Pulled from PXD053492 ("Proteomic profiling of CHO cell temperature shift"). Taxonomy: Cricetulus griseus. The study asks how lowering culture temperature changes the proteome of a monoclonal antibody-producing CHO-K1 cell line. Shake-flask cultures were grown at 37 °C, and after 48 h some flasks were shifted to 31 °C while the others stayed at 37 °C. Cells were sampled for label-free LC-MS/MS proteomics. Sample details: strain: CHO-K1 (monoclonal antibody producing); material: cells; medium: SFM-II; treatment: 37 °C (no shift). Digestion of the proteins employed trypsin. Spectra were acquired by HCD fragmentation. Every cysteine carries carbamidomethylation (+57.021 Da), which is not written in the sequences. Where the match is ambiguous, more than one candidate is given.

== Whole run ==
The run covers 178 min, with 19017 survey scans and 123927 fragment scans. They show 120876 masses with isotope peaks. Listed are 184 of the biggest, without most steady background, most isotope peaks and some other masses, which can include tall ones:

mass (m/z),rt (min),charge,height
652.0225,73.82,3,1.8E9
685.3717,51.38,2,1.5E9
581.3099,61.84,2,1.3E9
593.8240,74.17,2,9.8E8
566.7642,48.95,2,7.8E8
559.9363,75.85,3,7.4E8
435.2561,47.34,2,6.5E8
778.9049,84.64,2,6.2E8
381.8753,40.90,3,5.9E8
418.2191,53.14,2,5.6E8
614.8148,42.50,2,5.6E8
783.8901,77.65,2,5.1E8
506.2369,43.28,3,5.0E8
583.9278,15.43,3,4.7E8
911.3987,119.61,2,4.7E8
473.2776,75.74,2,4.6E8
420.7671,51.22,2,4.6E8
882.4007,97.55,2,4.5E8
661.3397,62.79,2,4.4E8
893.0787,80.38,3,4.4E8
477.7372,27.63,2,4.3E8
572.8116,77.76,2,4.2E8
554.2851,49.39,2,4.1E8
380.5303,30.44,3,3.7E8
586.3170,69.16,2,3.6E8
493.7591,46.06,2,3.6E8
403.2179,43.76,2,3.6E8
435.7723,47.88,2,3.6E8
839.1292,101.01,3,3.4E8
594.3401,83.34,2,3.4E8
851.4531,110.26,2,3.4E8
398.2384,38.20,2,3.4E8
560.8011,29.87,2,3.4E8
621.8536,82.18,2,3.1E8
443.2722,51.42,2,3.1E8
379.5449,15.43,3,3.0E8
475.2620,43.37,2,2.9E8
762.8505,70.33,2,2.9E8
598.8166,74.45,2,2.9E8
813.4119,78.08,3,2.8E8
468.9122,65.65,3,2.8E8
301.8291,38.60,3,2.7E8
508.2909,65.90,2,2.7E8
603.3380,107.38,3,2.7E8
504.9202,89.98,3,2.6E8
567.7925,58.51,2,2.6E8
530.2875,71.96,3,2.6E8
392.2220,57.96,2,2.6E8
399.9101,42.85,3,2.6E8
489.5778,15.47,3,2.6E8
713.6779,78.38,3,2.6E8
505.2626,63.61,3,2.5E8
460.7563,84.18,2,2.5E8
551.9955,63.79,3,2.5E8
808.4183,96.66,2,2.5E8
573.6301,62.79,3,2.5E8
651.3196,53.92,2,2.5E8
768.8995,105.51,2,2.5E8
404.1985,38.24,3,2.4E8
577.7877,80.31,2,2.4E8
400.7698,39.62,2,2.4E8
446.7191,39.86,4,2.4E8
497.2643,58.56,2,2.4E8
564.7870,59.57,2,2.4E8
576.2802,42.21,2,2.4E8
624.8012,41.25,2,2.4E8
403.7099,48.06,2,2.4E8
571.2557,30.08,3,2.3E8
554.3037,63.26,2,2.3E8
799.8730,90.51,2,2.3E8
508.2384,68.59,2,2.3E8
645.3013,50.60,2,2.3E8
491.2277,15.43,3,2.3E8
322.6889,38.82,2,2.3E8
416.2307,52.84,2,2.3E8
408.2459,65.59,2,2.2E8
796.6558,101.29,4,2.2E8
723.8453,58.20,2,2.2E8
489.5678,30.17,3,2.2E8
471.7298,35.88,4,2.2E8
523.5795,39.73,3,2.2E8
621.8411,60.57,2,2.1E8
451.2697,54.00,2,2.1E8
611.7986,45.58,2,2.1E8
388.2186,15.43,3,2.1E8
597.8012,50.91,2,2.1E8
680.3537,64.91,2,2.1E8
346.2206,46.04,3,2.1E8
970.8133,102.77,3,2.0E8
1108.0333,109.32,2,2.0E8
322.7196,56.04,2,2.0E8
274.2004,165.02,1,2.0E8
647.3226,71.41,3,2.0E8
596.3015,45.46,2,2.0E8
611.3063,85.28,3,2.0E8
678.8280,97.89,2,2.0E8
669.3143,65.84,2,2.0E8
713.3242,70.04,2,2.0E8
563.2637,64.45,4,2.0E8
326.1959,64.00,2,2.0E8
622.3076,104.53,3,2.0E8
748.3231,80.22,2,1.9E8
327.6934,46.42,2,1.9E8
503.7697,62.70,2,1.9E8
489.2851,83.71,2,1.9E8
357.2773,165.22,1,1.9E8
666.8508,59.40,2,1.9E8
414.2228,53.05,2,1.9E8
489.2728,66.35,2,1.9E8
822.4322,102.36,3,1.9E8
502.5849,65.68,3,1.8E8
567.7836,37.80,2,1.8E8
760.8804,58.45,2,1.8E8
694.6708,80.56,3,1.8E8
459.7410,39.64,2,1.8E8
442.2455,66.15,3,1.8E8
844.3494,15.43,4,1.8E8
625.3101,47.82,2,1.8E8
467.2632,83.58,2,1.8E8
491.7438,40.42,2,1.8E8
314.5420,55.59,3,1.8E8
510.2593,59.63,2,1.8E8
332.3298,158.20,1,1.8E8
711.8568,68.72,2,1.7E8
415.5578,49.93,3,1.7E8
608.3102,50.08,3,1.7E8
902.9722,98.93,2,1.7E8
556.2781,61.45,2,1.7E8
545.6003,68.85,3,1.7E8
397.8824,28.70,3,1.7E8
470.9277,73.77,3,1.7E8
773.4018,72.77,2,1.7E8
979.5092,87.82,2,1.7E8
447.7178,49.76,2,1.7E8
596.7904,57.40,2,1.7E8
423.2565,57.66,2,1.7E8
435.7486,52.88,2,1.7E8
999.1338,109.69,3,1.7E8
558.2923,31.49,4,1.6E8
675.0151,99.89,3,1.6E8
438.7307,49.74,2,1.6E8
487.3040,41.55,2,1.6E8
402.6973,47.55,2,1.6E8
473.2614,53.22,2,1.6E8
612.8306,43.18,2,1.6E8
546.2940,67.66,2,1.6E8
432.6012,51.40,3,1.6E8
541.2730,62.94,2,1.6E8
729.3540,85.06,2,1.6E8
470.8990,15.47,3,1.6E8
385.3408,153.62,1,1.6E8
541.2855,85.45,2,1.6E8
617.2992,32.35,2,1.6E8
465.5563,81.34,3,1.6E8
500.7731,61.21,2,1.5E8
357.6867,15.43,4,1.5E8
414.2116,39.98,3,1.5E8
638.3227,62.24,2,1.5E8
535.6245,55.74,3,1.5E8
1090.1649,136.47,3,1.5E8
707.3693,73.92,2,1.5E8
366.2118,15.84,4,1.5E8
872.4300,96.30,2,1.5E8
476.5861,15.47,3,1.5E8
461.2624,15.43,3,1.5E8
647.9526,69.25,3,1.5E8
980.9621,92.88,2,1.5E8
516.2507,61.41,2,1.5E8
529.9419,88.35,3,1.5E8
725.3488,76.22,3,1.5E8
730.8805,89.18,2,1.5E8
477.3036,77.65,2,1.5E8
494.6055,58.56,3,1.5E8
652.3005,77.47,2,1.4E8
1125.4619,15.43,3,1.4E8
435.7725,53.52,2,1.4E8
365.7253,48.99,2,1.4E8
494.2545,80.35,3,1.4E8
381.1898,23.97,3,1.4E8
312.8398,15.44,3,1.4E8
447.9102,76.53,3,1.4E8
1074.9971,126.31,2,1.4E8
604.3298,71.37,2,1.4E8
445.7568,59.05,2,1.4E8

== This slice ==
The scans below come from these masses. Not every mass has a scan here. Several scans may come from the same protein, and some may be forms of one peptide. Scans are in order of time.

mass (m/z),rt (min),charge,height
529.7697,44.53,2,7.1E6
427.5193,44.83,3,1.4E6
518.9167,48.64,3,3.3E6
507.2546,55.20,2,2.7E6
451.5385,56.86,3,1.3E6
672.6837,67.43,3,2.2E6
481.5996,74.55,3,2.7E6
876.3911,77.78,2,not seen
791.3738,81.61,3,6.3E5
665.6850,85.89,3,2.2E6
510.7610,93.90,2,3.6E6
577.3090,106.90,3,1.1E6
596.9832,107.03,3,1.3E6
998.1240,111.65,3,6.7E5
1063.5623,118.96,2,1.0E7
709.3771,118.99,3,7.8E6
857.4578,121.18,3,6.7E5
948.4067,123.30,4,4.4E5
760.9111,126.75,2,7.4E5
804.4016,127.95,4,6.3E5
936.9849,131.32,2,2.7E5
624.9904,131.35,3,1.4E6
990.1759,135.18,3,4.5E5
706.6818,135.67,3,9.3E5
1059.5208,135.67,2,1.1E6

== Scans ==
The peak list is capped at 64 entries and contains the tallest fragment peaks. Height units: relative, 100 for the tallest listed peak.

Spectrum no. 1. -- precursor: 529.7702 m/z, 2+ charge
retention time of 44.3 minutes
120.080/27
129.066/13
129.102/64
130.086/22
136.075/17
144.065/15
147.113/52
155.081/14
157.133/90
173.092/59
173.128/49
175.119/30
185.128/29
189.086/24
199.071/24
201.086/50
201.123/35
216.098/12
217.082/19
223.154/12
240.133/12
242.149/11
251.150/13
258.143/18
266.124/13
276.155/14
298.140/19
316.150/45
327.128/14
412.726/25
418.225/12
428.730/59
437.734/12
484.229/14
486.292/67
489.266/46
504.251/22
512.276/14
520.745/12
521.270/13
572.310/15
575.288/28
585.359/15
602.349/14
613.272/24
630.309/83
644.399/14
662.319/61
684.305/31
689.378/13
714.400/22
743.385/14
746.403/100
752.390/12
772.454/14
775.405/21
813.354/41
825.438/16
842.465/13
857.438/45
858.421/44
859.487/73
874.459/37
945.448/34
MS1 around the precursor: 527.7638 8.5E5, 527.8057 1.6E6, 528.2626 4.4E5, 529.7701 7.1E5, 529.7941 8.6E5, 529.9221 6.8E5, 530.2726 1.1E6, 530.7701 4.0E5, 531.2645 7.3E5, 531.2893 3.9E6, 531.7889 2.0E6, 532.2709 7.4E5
Candidate: LSDLPEEAGK
Assignment confidence: 0.95
Competing matches: none
From: COX assembly mitochondrial protein (Cmc2, G3I0A3)
Labelled peaks: 147.113: y1, 630.309: y6, 743.385: y7, 858.421: y8, 945.448: y9, 201.123: b2, 316.150: b3, 129.102: y1-H2O, 130.086: y1-NH3, 258.143: y3-NH3, 298.140: b3-H2O, 173.128: a2
Probable co-eluting peptide: ALQGSLGGVEK/2 at m/z 529.79, with 185.128: b2, 276.155: y2, 489.266: y5, 602.349: y6, 689.378: y7, 746.403: y8, 874.459: y9

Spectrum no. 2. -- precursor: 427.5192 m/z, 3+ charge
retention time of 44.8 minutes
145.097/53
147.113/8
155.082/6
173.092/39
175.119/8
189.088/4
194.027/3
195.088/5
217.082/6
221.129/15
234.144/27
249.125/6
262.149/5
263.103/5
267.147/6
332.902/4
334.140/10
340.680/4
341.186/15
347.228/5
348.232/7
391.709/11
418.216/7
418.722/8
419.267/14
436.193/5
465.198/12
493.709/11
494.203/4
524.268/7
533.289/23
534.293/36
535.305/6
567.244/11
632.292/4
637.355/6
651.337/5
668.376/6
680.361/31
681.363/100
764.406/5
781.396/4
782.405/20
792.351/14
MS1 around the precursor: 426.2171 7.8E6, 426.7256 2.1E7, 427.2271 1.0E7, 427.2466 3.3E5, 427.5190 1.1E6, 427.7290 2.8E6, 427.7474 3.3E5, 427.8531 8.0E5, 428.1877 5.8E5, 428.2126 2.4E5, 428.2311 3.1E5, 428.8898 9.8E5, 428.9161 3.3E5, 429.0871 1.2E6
Candidate: FFGHCNDLDR
Assignment confidence: 0.90
Competing matches: none
From: COX assembly mitochondrial protein (Cmc2, G3I0A3)
Labelled peaks: 175.119: y1, 465.198: y7²⁺, 493.709: y8²⁺, 567.244: y9²⁺, 267.147: a2

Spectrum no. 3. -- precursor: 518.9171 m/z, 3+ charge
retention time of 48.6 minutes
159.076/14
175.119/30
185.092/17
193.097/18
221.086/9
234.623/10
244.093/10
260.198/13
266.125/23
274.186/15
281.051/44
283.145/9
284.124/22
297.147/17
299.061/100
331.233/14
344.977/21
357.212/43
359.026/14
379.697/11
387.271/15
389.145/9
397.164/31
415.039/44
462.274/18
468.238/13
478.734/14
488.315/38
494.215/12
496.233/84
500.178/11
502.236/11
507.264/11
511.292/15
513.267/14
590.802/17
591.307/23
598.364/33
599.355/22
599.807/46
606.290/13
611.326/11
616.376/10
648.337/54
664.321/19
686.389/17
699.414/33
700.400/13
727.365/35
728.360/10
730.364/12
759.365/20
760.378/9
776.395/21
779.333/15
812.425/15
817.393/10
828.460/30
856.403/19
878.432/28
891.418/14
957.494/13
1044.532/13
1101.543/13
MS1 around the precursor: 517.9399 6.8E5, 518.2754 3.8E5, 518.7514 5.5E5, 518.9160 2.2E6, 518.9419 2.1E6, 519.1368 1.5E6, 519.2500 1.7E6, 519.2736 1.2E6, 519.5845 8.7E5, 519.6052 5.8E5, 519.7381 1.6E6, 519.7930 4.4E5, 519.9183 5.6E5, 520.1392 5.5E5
Candidate: AGHMVPADQGEMALK
Assignment confidence: 0.99
Competing matches: none
From: Carboxypeptidase (Scpep1, G3H1D5)
Labelled peaks: 260.198: y2, 331.233: y3, 462.274: y4, 648.337: y6, 776.395: y7, 891.418: y8, 266.125: b3, 397.164: b4, 496.233: b5, 297.147: b6²⁺, 664.321: b7, 759.365: y7-NH3, 379.697: y7-H2O²⁺, 468.238: a5, 284.124: internal PAD

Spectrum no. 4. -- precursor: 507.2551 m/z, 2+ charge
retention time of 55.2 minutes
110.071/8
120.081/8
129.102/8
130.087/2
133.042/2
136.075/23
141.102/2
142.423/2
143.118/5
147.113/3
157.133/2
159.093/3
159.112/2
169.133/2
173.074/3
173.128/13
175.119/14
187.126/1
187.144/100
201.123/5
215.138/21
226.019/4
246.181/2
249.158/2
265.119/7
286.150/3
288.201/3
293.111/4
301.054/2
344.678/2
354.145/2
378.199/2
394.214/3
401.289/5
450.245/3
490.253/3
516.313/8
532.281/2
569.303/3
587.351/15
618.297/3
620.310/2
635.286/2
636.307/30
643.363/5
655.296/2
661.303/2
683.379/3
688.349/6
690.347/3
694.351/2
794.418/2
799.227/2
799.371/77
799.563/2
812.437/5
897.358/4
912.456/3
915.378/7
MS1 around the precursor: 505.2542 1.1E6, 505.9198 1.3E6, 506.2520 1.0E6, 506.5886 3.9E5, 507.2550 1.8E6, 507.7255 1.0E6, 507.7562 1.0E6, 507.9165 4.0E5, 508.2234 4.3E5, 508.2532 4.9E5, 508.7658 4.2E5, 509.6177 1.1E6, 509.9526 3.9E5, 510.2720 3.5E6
Candidate: TLYEGFQR
Assignment confidence: 0.99
Competing matches: none
From: Long-chain-fatty-acid--CoA ligase (I79_020004, G3I8X2)
Labelled peaks: 175.119: y1, 450.245: y3, 636.307: y5, 799.371: y6, 912.456: y7, 215.138: b2, 378.199: b3, 286.150: y2-NH3, 618.297: y5-H2O, 187.144: a2, 265.119: internal YE-CO, 293.111: internal YE, 120.081: immonium F, 136.075: immonium Y

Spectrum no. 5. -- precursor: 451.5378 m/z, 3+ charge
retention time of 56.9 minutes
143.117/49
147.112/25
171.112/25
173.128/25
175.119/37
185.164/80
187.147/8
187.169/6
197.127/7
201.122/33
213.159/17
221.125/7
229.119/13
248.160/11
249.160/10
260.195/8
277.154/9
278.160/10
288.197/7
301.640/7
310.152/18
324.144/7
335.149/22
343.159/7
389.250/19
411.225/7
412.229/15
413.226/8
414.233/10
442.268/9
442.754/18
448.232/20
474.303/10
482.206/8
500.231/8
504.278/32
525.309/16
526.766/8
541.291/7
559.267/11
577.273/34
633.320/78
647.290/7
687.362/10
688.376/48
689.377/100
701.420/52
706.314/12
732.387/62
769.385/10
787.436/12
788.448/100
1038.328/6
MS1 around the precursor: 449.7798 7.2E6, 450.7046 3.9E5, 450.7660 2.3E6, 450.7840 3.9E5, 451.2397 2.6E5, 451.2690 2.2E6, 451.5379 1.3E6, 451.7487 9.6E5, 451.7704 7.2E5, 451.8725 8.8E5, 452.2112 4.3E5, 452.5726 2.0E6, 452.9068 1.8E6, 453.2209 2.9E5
Candidate: GFHGTFEELCR
Assignment confidence: 0.90
Competing matches: none
From: Long-chain-fatty-acid--CoA ligase (I79_020004, G3I8X2)
Labelled peaks: 175.119: y1, 335.149: y2, 448.232: y3, 577.273: y4, 706.314: y5, 647.290: b6, 324.144: b6²⁺, 559.267: y4-H2O, 482.206: b5-H2O
Probable co-eluting peptide: GLVEDTLR/2 at m/z 451.75, with 171.112: b2, 389.250: y3, 504.278: y4, 633.320: y5, 732.387: y6

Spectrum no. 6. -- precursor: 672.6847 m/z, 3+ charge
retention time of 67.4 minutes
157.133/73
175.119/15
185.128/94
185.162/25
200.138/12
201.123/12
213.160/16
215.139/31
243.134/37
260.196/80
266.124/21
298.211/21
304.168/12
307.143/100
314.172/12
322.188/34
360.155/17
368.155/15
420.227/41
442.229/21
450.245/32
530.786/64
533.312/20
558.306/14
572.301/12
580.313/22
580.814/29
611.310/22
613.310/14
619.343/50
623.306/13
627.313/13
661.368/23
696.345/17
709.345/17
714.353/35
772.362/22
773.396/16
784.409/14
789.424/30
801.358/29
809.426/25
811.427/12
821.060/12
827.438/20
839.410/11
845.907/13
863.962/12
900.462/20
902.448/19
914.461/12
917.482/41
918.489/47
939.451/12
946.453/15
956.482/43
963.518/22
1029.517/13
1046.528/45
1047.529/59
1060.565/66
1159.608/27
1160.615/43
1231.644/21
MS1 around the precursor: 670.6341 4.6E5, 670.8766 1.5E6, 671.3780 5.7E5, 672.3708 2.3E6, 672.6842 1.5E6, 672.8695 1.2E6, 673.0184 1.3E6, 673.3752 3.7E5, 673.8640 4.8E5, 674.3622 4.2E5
Candidate: ALHQYTLEPSEKPFDLK
Assignment confidence: 0.99
Competing matches: none
From: Coatomer subunit gamma (A0A8C2MVK5)
Labelled peaks: 260.196: y2, 619.343: y5, 963.518: y8, 1060.565: y9, 530.786: y9²⁺, 611.310: y15³⁺, 185.128: b2, 322.188: b3, 450.245: b4, 613.310: b5, 714.353: b6, 827.438: b7, 956.482: b8, 696.345: b6-H2O, 809.426: b7-H2O, 939.451: b8-NH3, 157.133: a2, 360.155: internal PFD, 442.229: internal PSEK
Probable co-eluting peptide: LALEQQQLICK/2 at m/z 672.37, with 298.211: b3, 307.143: y2, 420.227: y3, 533.312: y4, 661.368: y5, 789.424: y6, 811.427: b7, 917.482: y7, 1046.528: y8, 1159.608: y9

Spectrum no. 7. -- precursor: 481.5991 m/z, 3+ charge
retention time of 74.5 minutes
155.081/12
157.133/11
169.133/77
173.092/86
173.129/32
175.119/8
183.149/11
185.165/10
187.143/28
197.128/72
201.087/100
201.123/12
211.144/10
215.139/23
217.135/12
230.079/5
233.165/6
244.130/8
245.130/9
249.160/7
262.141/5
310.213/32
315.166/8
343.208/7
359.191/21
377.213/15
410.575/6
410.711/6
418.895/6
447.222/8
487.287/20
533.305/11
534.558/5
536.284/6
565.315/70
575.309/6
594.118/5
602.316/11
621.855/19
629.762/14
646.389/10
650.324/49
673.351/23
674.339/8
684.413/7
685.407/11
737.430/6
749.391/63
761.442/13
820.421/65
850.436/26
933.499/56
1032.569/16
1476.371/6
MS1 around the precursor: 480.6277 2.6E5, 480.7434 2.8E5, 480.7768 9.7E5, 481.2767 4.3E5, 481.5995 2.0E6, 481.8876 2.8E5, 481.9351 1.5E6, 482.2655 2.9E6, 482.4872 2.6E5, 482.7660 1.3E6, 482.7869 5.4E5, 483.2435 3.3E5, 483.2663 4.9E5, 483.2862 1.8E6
Candidate: AELPVIFADKPDK
Assignment confidence: 0.99
Competing matches: none
From: Long-chain-fatty-acid--CoA ligase (I79_020004, G3I8X2)
Labelled peaks: 262.141: y2, 359.191: y3, 487.287: y4, 602.316: y5, 673.351: y6, 820.421: y7, 410.711: y7²⁺, 933.499: y8, 1032.569: y9, 565.315: y10²⁺, 377.213: y10³⁺, 621.855: y11²⁺, 201.087: b2, 244.130: y2-H2O, 173.092: a2, 169.133: internal PV-CO, 183.149: internal LP-CO, 197.128: internal PV, 211.144: internal LP, 310.213: internal LPV, 315.166: internal ADK, 447.222: internal IFAD

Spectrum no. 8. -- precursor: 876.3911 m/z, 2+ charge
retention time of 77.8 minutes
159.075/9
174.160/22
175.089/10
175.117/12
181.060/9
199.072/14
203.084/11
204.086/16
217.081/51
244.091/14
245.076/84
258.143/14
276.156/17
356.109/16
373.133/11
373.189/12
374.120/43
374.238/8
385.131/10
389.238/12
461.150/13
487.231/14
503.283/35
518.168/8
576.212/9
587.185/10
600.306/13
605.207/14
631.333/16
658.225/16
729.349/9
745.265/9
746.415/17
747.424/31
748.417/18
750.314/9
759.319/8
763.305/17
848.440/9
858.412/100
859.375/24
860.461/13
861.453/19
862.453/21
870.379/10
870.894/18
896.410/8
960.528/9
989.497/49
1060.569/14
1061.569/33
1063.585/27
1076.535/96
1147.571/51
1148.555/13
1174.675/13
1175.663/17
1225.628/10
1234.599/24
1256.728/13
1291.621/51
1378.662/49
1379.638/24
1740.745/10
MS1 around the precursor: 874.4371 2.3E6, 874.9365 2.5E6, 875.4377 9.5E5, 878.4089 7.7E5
Candidate: DEESGSASNPFQNLEK
Assignment confidence: 0.98
Competing matches: none
From: Coatomer subunit gamma (A0A8C2MVK5)
Labelled peaks: 276.156: y2, 389.238: y3, 503.283: y4, 631.333: y5, 989.497: y8, 1076.535: y9, 1147.571: y10, 1234.599: y11, 1291.621: y12, 1378.662: y13, 245.076: b2, 374.120: b3, 461.150: b4, 518.168: b5, 605.207: b6, 258.143: y2-H2O, 356.109: b3-H2O, 587.185: b6-H2O, 658.225: b7-H2O, 745.265: b8-H2O, 217.081: a2, 159.075: internal SA, 373.189: internal PFQ, 487.231: internal NPFQ

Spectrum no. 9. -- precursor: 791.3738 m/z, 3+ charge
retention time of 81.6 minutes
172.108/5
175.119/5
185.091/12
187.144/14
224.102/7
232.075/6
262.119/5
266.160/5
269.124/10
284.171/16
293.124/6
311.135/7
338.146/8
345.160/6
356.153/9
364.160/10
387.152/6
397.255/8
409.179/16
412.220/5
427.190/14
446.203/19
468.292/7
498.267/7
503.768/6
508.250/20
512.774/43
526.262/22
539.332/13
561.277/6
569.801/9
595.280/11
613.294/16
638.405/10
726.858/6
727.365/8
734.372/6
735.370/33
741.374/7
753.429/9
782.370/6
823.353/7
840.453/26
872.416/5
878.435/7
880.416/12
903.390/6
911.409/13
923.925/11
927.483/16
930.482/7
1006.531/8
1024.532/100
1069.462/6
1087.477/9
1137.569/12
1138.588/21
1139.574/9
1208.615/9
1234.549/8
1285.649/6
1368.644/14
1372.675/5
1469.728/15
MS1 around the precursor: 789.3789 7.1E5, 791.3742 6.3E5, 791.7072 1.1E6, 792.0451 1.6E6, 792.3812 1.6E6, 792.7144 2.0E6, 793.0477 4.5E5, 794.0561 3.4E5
Candidate: GGPGSAESPYPSFNPSSDVAALHK
Assignment confidence: 0.75
Competing matches: something unlisted (0.25)
Labelled peaks: 284.171: y2, 397.255: y3, 468.292: y4, 539.332: y5, 638.405: y6, 753.429: y7, 840.453: y8, 927.483: y9, 1024.532: y10, 512.774: y10²⁺, 1138.588: y11, 569.801: y11²⁺, 1285.649: y12, 1372.675: y13, 1469.728: y14, 735.370: y14²⁺, 269.124: b4, 356.153: b5, 427.190: b6, 903.390: b10, 1087.477: b12, 1234.549: b13, 266.160: y2-H2O, 412.220: y8-NH3²⁺, 1006.531: y10-H2O, 503.768: y10-H2O²⁺, 561.277: y11-NH3²⁺, 726.858: y14-NH3²⁺, 338.146: b5-H2O, 409.179: b6-H2O, 1069.462: b12-H2O, 185.091: internal SP, 262.119: internal FN, 387.152: internal PSSD, 446.203: internal PSFN, 727.365: y14-NH3²⁺+i

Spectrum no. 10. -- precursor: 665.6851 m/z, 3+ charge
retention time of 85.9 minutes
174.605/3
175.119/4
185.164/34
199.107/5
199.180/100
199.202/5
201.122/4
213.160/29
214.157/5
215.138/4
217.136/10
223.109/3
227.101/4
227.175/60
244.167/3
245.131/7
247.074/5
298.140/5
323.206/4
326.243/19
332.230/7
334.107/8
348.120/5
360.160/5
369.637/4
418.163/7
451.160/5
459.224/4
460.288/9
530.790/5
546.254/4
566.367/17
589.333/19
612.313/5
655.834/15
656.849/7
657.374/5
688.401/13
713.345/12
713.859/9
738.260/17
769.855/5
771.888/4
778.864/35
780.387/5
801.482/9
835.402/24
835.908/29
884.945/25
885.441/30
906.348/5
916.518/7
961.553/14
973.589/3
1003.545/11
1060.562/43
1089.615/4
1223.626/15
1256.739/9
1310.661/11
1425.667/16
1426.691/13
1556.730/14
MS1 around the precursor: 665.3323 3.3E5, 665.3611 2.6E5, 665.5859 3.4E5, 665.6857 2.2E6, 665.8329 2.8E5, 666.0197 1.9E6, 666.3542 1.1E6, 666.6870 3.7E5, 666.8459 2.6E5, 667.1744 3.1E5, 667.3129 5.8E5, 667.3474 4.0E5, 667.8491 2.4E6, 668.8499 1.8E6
Candidate: IIVIMDSYGSDLVEQGKK
Assignment confidence: 0.99
Competing matches: none
From: Long-chain-fatty-acid--CoA ligase (I79_020004, G3I8X2)
Labelled peaks: 332.230: y3, 460.288: y4, 589.333: y5, 688.401: y6, 801.482: y7, 916.518: y8, 1003.545: y9, 1060.562: y10, 530.790: y10²⁺, 1223.626: y11, 612.313: y11²⁺, 1310.661: y12, 655.834: y12²⁺, 1425.667: y13, 713.345: y13²⁺, 1556.730: y14, 778.864: y14²⁺, 835.402: y15²⁺, 884.945: y16²⁺, 227.175: b2, 326.243: b3, 769.855: y14-H2O²⁺, 199.180: a2, 185.164: internal IV-CO, 213.160: internal IV, 217.136: internal IM-CO, 245.131: internal IM, 247.074: internal MD, 334.107: internal MDS, 360.160: internal IMD, 459.224: internal VIMD, 835.908: y15²⁺+i, 885.441: y16²⁺+i

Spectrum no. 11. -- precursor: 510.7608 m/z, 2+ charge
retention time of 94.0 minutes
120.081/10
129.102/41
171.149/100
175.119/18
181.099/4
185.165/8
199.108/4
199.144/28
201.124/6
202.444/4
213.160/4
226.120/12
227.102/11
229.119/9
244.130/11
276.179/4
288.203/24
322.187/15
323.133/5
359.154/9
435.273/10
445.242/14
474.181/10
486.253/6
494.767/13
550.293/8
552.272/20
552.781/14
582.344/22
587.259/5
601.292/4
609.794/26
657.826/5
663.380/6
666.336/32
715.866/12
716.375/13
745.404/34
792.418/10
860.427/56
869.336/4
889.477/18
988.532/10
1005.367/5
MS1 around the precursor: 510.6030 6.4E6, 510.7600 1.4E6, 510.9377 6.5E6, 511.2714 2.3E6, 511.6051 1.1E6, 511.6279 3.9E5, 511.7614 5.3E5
Candidate: MPELFDIR
Assignment confidence: 0.99
Competing matches: none
From: Long-chain-fatty-acid--CoA ligase (I79_020004, G3I8X2)
Labelled peaks: 175.119: y1, 288.203: y2, 550.293: y4, 663.380: y5, 792.418: y6, 889.477: y7, 445.242: y7²⁺, 120.081: immonium F

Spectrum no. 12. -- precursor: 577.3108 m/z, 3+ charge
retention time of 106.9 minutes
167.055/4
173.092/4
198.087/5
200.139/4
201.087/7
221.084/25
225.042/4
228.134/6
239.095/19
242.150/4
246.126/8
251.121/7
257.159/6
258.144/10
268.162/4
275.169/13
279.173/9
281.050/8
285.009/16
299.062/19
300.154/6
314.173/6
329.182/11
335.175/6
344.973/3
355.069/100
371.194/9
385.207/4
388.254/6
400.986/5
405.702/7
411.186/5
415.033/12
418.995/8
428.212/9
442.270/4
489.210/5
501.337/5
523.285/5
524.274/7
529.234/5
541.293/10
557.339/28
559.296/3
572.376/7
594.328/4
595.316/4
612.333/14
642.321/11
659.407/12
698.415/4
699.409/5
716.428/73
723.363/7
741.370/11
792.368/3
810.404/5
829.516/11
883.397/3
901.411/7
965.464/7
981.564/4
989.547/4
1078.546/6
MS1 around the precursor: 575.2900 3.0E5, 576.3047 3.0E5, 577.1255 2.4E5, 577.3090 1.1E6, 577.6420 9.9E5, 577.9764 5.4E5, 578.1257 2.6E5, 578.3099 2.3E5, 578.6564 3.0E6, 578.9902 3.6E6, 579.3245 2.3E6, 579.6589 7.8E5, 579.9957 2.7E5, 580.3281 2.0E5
Candidate: QVAELAECIGSALIQK
Assignment confidence: 0.99
Competing matches: none
From: Long-chain-fatty-acid--CoA ligase (I79_020004, G3I8X2)
Labelled peaks: 275.169: y2, 388.254: y3, 501.337: y4, 572.376: y5, 659.407: y6, 716.428: y7, 829.516: y8, 989.547: y9, 595.316: y11²⁺, 228.134: b2, 428.212: b4, 541.293: b5, 612.333: b6, 741.370: b7, 901.411: b8, 257.159: y2-H2O, 258.144: y2-NH3, 698.415: y7-H2O, 699.409: y7-NH3, 411.186: b4-NH3, 523.285: b5-H2O, 524.274: b5-NH3, 594.328: b6-H2O, 723.363: b7-H2O, 883.397: b8-H2O, 200.139: a2, 300.154: internal VAE, 314.173: internal AEL, 329.182: internal IGSA, 385.207: internal AELA

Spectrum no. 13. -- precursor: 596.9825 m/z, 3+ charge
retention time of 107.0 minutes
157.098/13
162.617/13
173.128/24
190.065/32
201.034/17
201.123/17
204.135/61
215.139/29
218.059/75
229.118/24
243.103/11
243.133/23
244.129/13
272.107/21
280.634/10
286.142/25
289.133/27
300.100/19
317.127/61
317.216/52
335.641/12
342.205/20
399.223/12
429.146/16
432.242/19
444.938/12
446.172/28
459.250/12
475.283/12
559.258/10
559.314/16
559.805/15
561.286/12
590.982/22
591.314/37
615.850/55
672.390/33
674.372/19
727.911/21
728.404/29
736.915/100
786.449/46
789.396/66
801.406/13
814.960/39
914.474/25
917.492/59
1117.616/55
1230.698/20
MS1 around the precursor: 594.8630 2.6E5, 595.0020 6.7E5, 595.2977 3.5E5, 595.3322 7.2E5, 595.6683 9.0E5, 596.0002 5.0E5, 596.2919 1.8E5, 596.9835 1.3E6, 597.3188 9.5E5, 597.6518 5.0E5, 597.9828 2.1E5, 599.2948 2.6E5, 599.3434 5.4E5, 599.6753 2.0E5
Candidate: CGVEIISLKDLEDLGK
Assignment confidence: 0.99
Competing matches: none
From: Long-chain-fatty-acid--CoA ligase (I79_020004, G3I8X2)
Labelled peaks: 204.135: y2, 317.216: y3, 432.242: y4, 561.286: y5, 674.372: y6, 789.396: y7, 917.492: y8, 459.250: y8²⁺, 1117.616: y10, 559.314: y10²⁺, 1230.698: y11, 615.850: y11²⁺, 672.390: y12²⁺, 736.915: y13²⁺, 786.449: y14²⁺, 814.960: y15²⁺, 218.059: b2, 317.127: b3, 446.172: b4, 559.258: b5, 727.911: y13-H2O²⁺, 728.404: y13-NH3²⁺, 190.065: a2, 289.133: a3, 590.982: parent-H2O³⁺, 591.314: parent-NH3³⁺, 157.098: internal GV, 173.128: internal IS-CO, 201.123: internal IS, 215.139: internal EI-CO, 229.118: internal VE, 243.133: internal EI, 244.129: internal KD, 286.142: internal GVE, 399.223: internal GVEI

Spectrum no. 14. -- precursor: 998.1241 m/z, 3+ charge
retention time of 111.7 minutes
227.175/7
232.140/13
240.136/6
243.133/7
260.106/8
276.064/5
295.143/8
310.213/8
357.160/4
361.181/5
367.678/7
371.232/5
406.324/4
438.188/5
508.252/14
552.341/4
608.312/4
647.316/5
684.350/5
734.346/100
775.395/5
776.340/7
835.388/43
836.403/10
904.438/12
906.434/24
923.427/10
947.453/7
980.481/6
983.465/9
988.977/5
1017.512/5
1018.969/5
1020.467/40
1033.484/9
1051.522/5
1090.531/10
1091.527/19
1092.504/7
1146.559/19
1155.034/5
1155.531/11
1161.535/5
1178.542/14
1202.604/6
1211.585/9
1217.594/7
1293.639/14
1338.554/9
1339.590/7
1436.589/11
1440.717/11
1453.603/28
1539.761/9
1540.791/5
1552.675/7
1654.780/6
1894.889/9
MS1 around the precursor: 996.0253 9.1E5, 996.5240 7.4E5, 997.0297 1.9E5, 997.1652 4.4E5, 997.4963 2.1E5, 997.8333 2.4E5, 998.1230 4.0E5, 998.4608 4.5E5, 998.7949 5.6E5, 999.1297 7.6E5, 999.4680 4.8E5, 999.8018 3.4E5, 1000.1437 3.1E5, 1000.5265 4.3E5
Candidate: LEKPSEGYLEFFVDCSANATPEFEGR
Assignment confidence: 0.99
Competing matches: none
From: Exosome component 7 (Exosc7, A0A8C2L9W9)
Labelled peaks: 232.140: y2, 361.181: y3, 508.252: y4, 734.346: y6, 367.678: y6²⁺, 835.388: y7, 906.434: y8, 1020.467: y9, 1091.527: y10, 1178.542: y11, 1338.554: y12, 1453.603: y13, 1552.675: y14, 1155.034: y20²⁺, 243.133: b2, 371.232: b3, 684.350: b6, 904.438: b8, 1017.512: b9, 1146.559: b10, 1293.639: b11, 647.316: b11²⁺, 1440.717: b12, 1539.761: b13, 1654.780: b14, 1161.535: y11-NH3, 1436.589: y13-NH3, 276.064: internal DC, 295.143: internal FF, 1155.531: y20²⁺+i

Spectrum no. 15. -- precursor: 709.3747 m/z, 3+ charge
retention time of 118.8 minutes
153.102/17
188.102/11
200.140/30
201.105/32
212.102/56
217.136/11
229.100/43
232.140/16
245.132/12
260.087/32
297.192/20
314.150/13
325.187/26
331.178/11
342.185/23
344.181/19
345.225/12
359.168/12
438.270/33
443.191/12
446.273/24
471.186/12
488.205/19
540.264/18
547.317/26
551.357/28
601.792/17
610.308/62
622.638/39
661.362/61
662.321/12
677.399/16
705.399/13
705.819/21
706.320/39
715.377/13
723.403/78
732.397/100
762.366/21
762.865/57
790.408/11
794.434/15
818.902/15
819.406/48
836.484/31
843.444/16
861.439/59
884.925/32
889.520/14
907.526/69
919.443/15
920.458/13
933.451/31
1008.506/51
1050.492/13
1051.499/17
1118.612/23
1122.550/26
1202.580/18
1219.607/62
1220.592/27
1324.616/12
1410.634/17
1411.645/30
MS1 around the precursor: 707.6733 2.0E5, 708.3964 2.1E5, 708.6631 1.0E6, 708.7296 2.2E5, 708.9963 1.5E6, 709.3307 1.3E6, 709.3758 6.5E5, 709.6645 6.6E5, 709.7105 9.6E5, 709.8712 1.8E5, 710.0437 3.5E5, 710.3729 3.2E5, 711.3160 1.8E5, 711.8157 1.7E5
Candidate: PGGLLLGDLAPNFEANTTIGR
Assignment confidence: 0.99
Competing matches: none
From: Peroxiredoxin-6 (Prdx6, A0A8C2LBB3)
Labelled peaks: 232.140: y2, 345.225: y3, 446.273: y4, 547.317: y5, 661.362: y6, 732.397: y7, 861.439: y8, 1008.506: y9, 1122.550: y10, 1219.607: y11, 610.308: y11²⁺, 212.102: b3, 325.187: b4, 438.270: b5, 551.357: b6, 723.403: b8, 836.484: b9, 907.526: b10, 1118.612: b12, 715.377: y7-NH3, 843.444: y8-H2O, 1202.580: y11-NH3, 601.792: y11-NH3²⁺, 705.399: b8-H2O, 889.520: b10-H2O, 297.192: a4
Probable co-eluting peptide: SGDPMILSCLMEHLYTEK/3 at m/z 708.66, with 260.087: b3, 540.264: y4, 790.408: y6, 1050.492: y8, 1410.634: y11

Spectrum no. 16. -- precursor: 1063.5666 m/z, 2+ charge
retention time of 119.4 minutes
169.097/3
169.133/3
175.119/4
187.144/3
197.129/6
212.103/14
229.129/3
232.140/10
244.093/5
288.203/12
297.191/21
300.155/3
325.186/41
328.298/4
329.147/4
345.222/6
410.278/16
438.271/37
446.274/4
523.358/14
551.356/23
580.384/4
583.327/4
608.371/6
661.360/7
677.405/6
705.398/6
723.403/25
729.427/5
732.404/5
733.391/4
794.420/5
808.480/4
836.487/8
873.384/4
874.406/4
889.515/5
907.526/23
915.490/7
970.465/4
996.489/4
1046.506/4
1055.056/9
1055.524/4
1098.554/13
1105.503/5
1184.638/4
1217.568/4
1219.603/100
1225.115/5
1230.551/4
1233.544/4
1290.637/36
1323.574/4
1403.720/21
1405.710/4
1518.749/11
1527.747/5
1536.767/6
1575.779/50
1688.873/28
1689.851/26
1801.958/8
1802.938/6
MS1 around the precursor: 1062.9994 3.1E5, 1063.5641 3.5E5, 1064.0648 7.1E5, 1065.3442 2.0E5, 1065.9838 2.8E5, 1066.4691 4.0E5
Same neutral mass as scan 15, in a different charge state. Recurring here: scan 15's b9, b10, y2, y3, y4, y6, y7 and y11.
Candidate: PGGLLLGDLAPNFEANTTIGR
Assignment confidence: 0.99
Competing matches: none
From: Peroxiredoxin-6 (Prdx6, A0A8C2LBB3)
Labelled peaks: 175.119: y1, 232.140: y2, 345.222: y3, 446.274: y4, 661.360: y6, 732.404: y7, 1219.603: y11, 1290.637: y12, 1403.720: y13, 1518.749: y14, 1575.779: y15, 1688.873: y16, 1801.958: y17, 212.103: b3, 325.186: b4, 438.271: b5, 551.356: b6, 608.371: b7, 723.403: b8, 836.487: b9, 907.526: b10, 705.398: b8-H2O, 889.515: b10-H2O, 297.191: a4, 410.278: a5, 523.358: a6, 580.384: a7, 1055.056: parent-NH3²⁺, 169.097: internal AP, 300.155: internal DLA

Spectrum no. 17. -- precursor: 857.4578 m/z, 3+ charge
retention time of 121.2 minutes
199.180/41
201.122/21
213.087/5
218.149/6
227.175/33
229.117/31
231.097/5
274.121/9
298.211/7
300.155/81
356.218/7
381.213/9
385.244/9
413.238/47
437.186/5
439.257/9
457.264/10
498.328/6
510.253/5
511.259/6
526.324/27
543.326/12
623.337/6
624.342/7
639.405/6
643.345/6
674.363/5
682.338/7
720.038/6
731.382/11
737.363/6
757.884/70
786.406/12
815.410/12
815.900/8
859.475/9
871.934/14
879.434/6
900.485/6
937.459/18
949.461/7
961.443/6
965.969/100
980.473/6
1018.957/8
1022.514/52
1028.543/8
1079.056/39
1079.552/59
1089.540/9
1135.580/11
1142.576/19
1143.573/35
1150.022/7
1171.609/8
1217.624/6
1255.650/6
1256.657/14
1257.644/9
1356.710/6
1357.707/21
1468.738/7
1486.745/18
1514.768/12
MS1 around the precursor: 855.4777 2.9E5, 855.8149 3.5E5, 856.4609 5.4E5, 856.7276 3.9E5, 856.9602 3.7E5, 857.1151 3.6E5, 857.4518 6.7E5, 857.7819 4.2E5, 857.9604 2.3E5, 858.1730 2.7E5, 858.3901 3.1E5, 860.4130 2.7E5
Candidate: DLAILLGMLDPAEKDDKGMPVTAR selected as M+1
Assignment confidence: 0.90
Competing matches: none
From: Peroxiredoxin-6 (Prdx6, A0A8C2LBB3)
Labelled peaks: 543.326: y5, 674.363: y6, 731.382: y7, 859.475: y8, 1089.540: y10, 1217.624: y11, 1514.768: y14, 757.884: y14²⁺, 815.410: y15²⁺, 871.934: y16²⁺, 937.459: y17²⁺, 965.969: y18²⁺, 1022.514: y19²⁺, 1079.056: y20²⁺, 1135.580: y21²⁺, 229.117: b2, 300.155: b3, 413.238: b4, 526.324: b5, 639.405: b6, 201.122: a2, 385.244: a4, 498.328: a5, 199.180: internal IL-CO, 213.087: internal DP, 227.175: internal IL, 298.211: internal LAI, 1079.552: y20²⁺+i

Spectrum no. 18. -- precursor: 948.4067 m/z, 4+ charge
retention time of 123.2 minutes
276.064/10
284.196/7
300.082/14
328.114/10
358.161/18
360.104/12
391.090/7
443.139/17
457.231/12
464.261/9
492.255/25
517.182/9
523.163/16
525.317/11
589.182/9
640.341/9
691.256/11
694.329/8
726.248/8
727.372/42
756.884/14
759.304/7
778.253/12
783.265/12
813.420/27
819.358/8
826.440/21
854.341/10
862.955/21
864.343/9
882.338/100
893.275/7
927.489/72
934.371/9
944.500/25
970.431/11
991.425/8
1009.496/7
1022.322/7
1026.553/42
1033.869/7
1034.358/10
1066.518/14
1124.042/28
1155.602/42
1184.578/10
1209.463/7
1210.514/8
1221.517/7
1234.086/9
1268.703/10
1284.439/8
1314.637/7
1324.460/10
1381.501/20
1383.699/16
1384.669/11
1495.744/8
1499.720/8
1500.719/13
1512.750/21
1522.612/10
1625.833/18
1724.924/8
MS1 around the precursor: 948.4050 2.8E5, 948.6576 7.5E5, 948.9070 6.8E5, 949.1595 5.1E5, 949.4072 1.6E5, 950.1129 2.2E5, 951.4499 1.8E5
Candidate: DCDPHTGVPDDDGYDDEYVLEDLEVTVSDHIQK
Assignment confidence: 0.99
Competing matches: none
From: Coatomer subunit gamma (A0A8C2MVK5)
Labelled peaks: 525.317: y4, 640.341: y5, 727.372: y6, 826.440: y7, 927.489: y8, 1026.553: y9, 1155.602: y10, 1268.703: y11, 1383.699: y12, 1512.750: y13, 756.884: y13²⁺, 1625.833: y14, 813.420: y14²⁺, 1724.924: y15, 862.955: y15²⁺, 944.500: y16²⁺, 1066.518: y18²⁺, 1124.042: y19²⁺, 1234.086: y21²⁺, 970.431: y25³⁺, 276.064: b2, 391.090: b3, 726.248: b6, 783.265: b7, 882.338: b8, 1209.463: b11, 1324.460: b12, 1381.501: b13, 691.256: b13²⁺, 1033.869: b18²⁺, 1495.744: y13-NH3, 864.343: b8-H2O, 854.341: a8, 328.114: internal PDD, 358.161: internal LED, 360.104: internal DDE, 443.139: internal PDDD, 457.231: internal VLED, 492.255: internal PHTGV, 523.163: internal YDDE

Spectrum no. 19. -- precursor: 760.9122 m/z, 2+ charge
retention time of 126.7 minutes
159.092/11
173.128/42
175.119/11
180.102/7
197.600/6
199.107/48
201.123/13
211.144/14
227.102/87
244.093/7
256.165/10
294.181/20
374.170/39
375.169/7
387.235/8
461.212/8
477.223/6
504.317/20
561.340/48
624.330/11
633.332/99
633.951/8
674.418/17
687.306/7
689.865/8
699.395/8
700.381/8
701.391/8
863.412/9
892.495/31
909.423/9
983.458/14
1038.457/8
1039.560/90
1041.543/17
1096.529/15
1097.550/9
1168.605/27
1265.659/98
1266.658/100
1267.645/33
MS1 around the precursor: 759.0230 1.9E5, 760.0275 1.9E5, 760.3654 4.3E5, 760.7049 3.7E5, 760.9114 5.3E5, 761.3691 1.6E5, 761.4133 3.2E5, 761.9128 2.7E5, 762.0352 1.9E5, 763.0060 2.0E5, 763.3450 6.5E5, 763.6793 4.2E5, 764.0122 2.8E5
Candidate: AAIPEFMSLGPLFK
Assignment confidence: 0.99
Competing matches: none
From: Coatomer subunit gamma (A0A8C2MVK5)
Labelled peaks: 294.181: y2, 504.317: y4, 561.340: y5, 674.418: y6, 892.495: y8, 1039.560: y9, 1168.605: y10, 1265.659: y11, 633.332: y11²⁺, 256.165: b3, 624.330: y11-H2O²⁺, 173.128: internal SL-CO, 199.107: internal PE-CO, 201.123: internal SL, 211.144: internal IP, 227.102: internal PE, 374.170: internal PEF, 1266.658: y11+i

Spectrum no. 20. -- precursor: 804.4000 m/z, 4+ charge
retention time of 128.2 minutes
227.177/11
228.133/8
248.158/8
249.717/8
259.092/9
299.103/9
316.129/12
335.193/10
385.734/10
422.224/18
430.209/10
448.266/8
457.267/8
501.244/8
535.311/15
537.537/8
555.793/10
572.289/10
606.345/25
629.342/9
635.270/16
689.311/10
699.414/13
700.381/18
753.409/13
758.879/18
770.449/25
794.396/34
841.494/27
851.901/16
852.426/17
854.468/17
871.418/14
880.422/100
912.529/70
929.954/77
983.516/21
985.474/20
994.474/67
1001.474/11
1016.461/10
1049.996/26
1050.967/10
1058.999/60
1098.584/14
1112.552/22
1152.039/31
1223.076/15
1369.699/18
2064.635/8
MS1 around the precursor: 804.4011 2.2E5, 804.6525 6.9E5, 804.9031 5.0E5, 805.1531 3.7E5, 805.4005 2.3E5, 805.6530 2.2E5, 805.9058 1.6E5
Candidate: VLKPNFAAAWEEVGDAFEKEETFALSSTK
Assignment confidence: 0.99
Competing matches: none
From: Coatomer subunit gamma (A0A8C2MVK5)
Labelled peaks: 248.158: y2, 335.193: y3, 422.224: y4, 535.311: y5, 606.345: y6, 753.409: y7, 854.468: y8, 983.516: y9, 1112.552: y10, 1369.699: y12, 758.879: y13²⁺, 794.396: y14²⁺, 851.901: y15²⁺, 880.422: y16²⁺, 929.954: y17²⁺, 994.474: y18²⁺, 1058.999: y19²⁺, 1152.039: y20²⁺, 1223.076: y22²⁺, 1001.474: y27³⁺, 699.414: b6, 770.449: b7, 385.734: b7²⁺, 841.494: b8, 912.529: b9, 871.418: y16-H2O²⁺, 985.474: y18-H2O²⁺, 1049.996: y19-H2O²⁺, 259.092: internal EE, 316.129: internal WE, 430.209: internal PNFA, 501.244: internal PNFAA

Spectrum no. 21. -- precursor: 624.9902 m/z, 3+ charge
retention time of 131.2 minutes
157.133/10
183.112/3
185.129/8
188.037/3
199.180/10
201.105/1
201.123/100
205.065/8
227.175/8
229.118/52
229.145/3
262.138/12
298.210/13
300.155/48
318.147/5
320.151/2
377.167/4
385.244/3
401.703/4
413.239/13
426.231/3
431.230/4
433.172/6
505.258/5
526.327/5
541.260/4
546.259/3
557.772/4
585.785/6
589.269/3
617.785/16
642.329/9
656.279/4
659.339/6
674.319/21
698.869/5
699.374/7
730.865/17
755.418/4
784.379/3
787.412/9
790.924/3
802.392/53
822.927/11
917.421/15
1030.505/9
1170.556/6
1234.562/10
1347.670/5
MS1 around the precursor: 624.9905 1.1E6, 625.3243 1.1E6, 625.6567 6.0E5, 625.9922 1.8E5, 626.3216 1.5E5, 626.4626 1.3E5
Candidate: DLAILLGM[Oxidation]LDPAEKDDK
Assignment confidence: 0.99
Competing matches: none
From: Peroxiredoxin-6 (Prdx6, A0A8C2LBB3)
Labelled peaks: 262.138: y2, 377.167: y3, 505.258: y4, 802.392: y7, 401.703: y7²⁺, 917.421: y8, 1030.505: y9, 589.269: y10²⁺, 1234.562: y11, 617.785: y11²⁺, 674.319: y12²⁺, 730.865: y13²⁺, 787.412: y14²⁺, 822.927: y15²⁺, 229.118: b2, 300.155: b3, 413.239: b4, 526.327: b5, 784.379: y7-H2O, 1170.556: y11-CH4SO, 585.785: y11-CH4SO²⁺, 642.329: y12-CH4SO²⁺, 698.869: y13-CH4SO²⁺, 790.924: y15-CH4SO²⁺, 201.123: a2, 385.244: a4, 157.133: internal LA-CO, 185.129: internal LA, 199.180: internal IL-CO, 205.065: internal GM[Oxidation], 227.175: internal IL, 298.210: internal LAI, 318.147: internal LGM[Oxidation], 426.231: internal PAEK, 431.230: internal LLGM[Oxidation], 433.172: internal GM[Oxidation]LD, 541.260: internal PAEKD, 699.374: y13-CH4SO²⁺+i

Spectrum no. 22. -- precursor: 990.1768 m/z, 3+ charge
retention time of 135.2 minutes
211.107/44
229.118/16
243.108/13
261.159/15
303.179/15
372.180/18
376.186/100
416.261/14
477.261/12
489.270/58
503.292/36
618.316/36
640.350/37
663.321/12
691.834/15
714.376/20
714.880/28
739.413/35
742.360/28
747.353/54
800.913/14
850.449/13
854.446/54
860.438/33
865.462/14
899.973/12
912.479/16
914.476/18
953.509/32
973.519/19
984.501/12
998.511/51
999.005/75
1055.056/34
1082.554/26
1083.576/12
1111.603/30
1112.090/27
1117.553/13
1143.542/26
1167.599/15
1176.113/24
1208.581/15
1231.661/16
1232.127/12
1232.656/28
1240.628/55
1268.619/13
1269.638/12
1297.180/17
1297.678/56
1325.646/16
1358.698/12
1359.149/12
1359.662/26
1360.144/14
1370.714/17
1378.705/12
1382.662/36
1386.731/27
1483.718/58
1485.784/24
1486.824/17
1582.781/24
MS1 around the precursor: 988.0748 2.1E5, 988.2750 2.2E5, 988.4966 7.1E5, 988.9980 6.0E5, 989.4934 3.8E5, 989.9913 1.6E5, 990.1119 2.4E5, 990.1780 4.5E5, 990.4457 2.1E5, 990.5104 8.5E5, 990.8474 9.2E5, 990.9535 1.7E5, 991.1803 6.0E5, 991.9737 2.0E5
Candidate: [Acetyl]-SVFLEELLGDKLVTGGGEEVDVHSLGAR
Assignment confidence: 0.99
Competing matches: none
From: Nucleoredoxin (Nxn, A0A8C2M2Q5)
Labelled peaks: 303.179: y3, 416.261: y4, 503.292: y5, 640.350: y6, 739.413: y7, 854.446: y8, 953.509: y9, 477.261: y9²⁺, 1082.554: y10, 1268.619: y12, 1325.646: y13, 663.321: y13²⁺, 1382.662: y14, 691.834: y14²⁺, 1483.718: y15, 742.360: y15²⁺, 1582.781: y16, 912.479: y18²⁺, 998.511: y20²⁺, 1055.056: y21²⁺, 1111.603: y22²⁺, 1176.113: y23²⁺, 1240.628: y24²⁺, 1297.180: y25²⁺, 1370.714: y26²⁺, 229.118: b2, 376.186: b3, 489.270: b4, 618.316: b5, 747.353: b6, 860.438: b7, 973.519: b8, 1386.731: b12, 1167.599: y23-NH3²⁺, 1232.127: y24-NH3²⁺, 211.107: b2-H2O, 984.501: parent-NH3³⁺, 261.159: internal FL, 999.005: y20²⁺+i

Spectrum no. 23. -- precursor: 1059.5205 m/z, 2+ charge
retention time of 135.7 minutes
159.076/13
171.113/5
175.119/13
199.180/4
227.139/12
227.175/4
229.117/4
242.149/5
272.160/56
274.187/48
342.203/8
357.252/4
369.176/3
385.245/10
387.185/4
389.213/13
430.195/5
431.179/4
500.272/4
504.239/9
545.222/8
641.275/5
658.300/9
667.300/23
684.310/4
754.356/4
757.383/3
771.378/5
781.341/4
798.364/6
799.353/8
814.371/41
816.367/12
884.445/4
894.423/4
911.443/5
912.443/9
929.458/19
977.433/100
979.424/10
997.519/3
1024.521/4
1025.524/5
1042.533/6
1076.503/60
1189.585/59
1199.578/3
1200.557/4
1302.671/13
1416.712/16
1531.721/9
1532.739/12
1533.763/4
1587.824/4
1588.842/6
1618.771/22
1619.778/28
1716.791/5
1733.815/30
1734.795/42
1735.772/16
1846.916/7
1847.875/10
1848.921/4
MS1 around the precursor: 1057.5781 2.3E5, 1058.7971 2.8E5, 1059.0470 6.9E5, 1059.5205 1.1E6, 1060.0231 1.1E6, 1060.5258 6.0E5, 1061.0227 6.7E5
Candidate: SALLDSDNLLVYFYDDVR
Assignment confidence: 0.99
Competing matches: none
From: Long-chain-fatty-acid--CoA ligase (I79_020004, G3I8X2)
Labelled peaks: 175.119: y1, 274.187: y2, 389.213: y3, 504.239: y4, 667.300: y5, 814.371: y6, 977.433: y7, 1076.503: y8, 1189.585: y9, 1302.671: y10, 1416.712: y11, 1618.771: y13, 159.076: b2, 272.160: b3, 385.245: b4, 500.272: b5, 816.367: b8, 929.458: b9, 1042.533: b10, 798.364: b8-H2O, 799.353: b8-NH3, 911.443: b9-H2O, 1024.521: b10-H2O, 357.252: a4, 199.180: internal LL-CO, 227.175: internal LL, 229.117: internal LD, 342.203: internal LLD, 430.195: internal SDNL, 431.179: internal LDSD, 1619.778: y13+i

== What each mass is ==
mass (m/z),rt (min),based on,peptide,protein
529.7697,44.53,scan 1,LSDLPEEAGK,Cmc2
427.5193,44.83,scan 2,FFGHCNDLDR,Cmc2
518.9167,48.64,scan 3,AGHMVPADQGEMALK,Scpep1
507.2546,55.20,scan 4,TLYEGFQR,Long-chain-fatty-acid--CoA ligase (G3I8X2)
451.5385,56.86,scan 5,GFHGTFEELCR,Long-chain-fatty-acid--CoA ligase (G3I8X2)
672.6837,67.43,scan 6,ALHQYTLEPSEKPFDLK,Coatomer subunit gamma (A0A8C2MVK5)
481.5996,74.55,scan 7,AELPVIFADKPDK,Long-chain-fatty-acid--CoA ligase (G3I8X2)
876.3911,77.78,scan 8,DEESGSASNPFQNLEK,Coatomer subunit gamma (A0A8C2MVK5)
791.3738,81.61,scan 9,GGPGSAESPYPSFNPSSDVAALHK (uncertain),-
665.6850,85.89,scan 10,IIVIMDSYGSDLVEQGKK,Long-chain-fatty-acid--CoA ligase (G3I8X2)
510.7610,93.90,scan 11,MPELFDIR,Long-chain-fatty-acid--CoA ligase (G3I8X2)
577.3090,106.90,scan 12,QVAELAECIGSALIQK,Long-chain-fatty-acid--CoA ligase (G3I8X2)
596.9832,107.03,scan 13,CGVEIISLKDLEDLGK,Long-chain-fatty-acid--CoA ligase (G3I8X2)
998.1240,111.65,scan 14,LEKPSEGYLEFFVDCSANATPEFEGR,Exosc7
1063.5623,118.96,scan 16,PGGLLLGDLAPNFEANTTIGR,Prdx6
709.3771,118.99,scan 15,PGGLLLGDLAPNFEANTTIGR,Prdx6
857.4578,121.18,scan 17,DLAILLGMLDPAEKDDKGMPVTAR selected as M+1,Prdx6
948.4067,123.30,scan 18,DCDPHTGVPDDDGYDDEYVLEDLEVTVSDHIQK,Coatomer subunit gamma (A0A8C2MVK5)
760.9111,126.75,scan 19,AAIPEFMSLGPLFK,Coatomer subunit gamma (A0A8C2MVK5)
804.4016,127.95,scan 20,VLKPNFAAAWEEVGDAFEKEETFALSSTK,Coatomer subunit gamma (A0A8C2MVK5)
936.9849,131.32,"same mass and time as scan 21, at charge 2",DLAILLGM[Oxidation]LDPAEKDDK,Prdx6
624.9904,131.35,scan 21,DLAILLGM[Oxidation]LDPAEKDDK,Prdx6
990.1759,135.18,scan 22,[Acetyl]-SVFLEELLGDKLVTGGGEEVDVHSLGAR,Nxn
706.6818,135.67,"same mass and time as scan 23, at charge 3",SALLDSDNLLVYFYDDVR,Long-chain-fatty-acid--CoA ligase (G3I8X2)
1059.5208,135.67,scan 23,SALLDSDNLLVYFYDDVR,Long-chain-fatty-acid--CoA ligase (G3I8X2)

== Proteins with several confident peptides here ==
- Scans 1 and 2: 2 peptides of COX assembly mitochondrial protein (Cmc2, G3I0A3). These scans cover residues 33-42 and 70-79 of its 79 residues.
- Scans 4, 5, 7, 10, 11, 12, 13 and 23: 8 peptides of Long-chain-fatty-acid--CoA ligase (I79_020004, G3I8X2). These scans cover residues 12-19, 73-98, 125-140, 193-205, 223-256 and 642-652 of its 724 residues.
- Scans 6, 8, 18, 19 and 20: 5 peptides of Coatomer subunit gamma (A0A8C2MVK5). These scans cover residues 9-24, 561-577, 616-629 and 731-792 of its 864 residues.
- Scans 15, 16, 17 and 21: 3 peptides of Peroxiredoxin-6 (Prdx6, A0A8C2LBB3). These scans cover residues 2-22 and 109-132 of its 224 residues.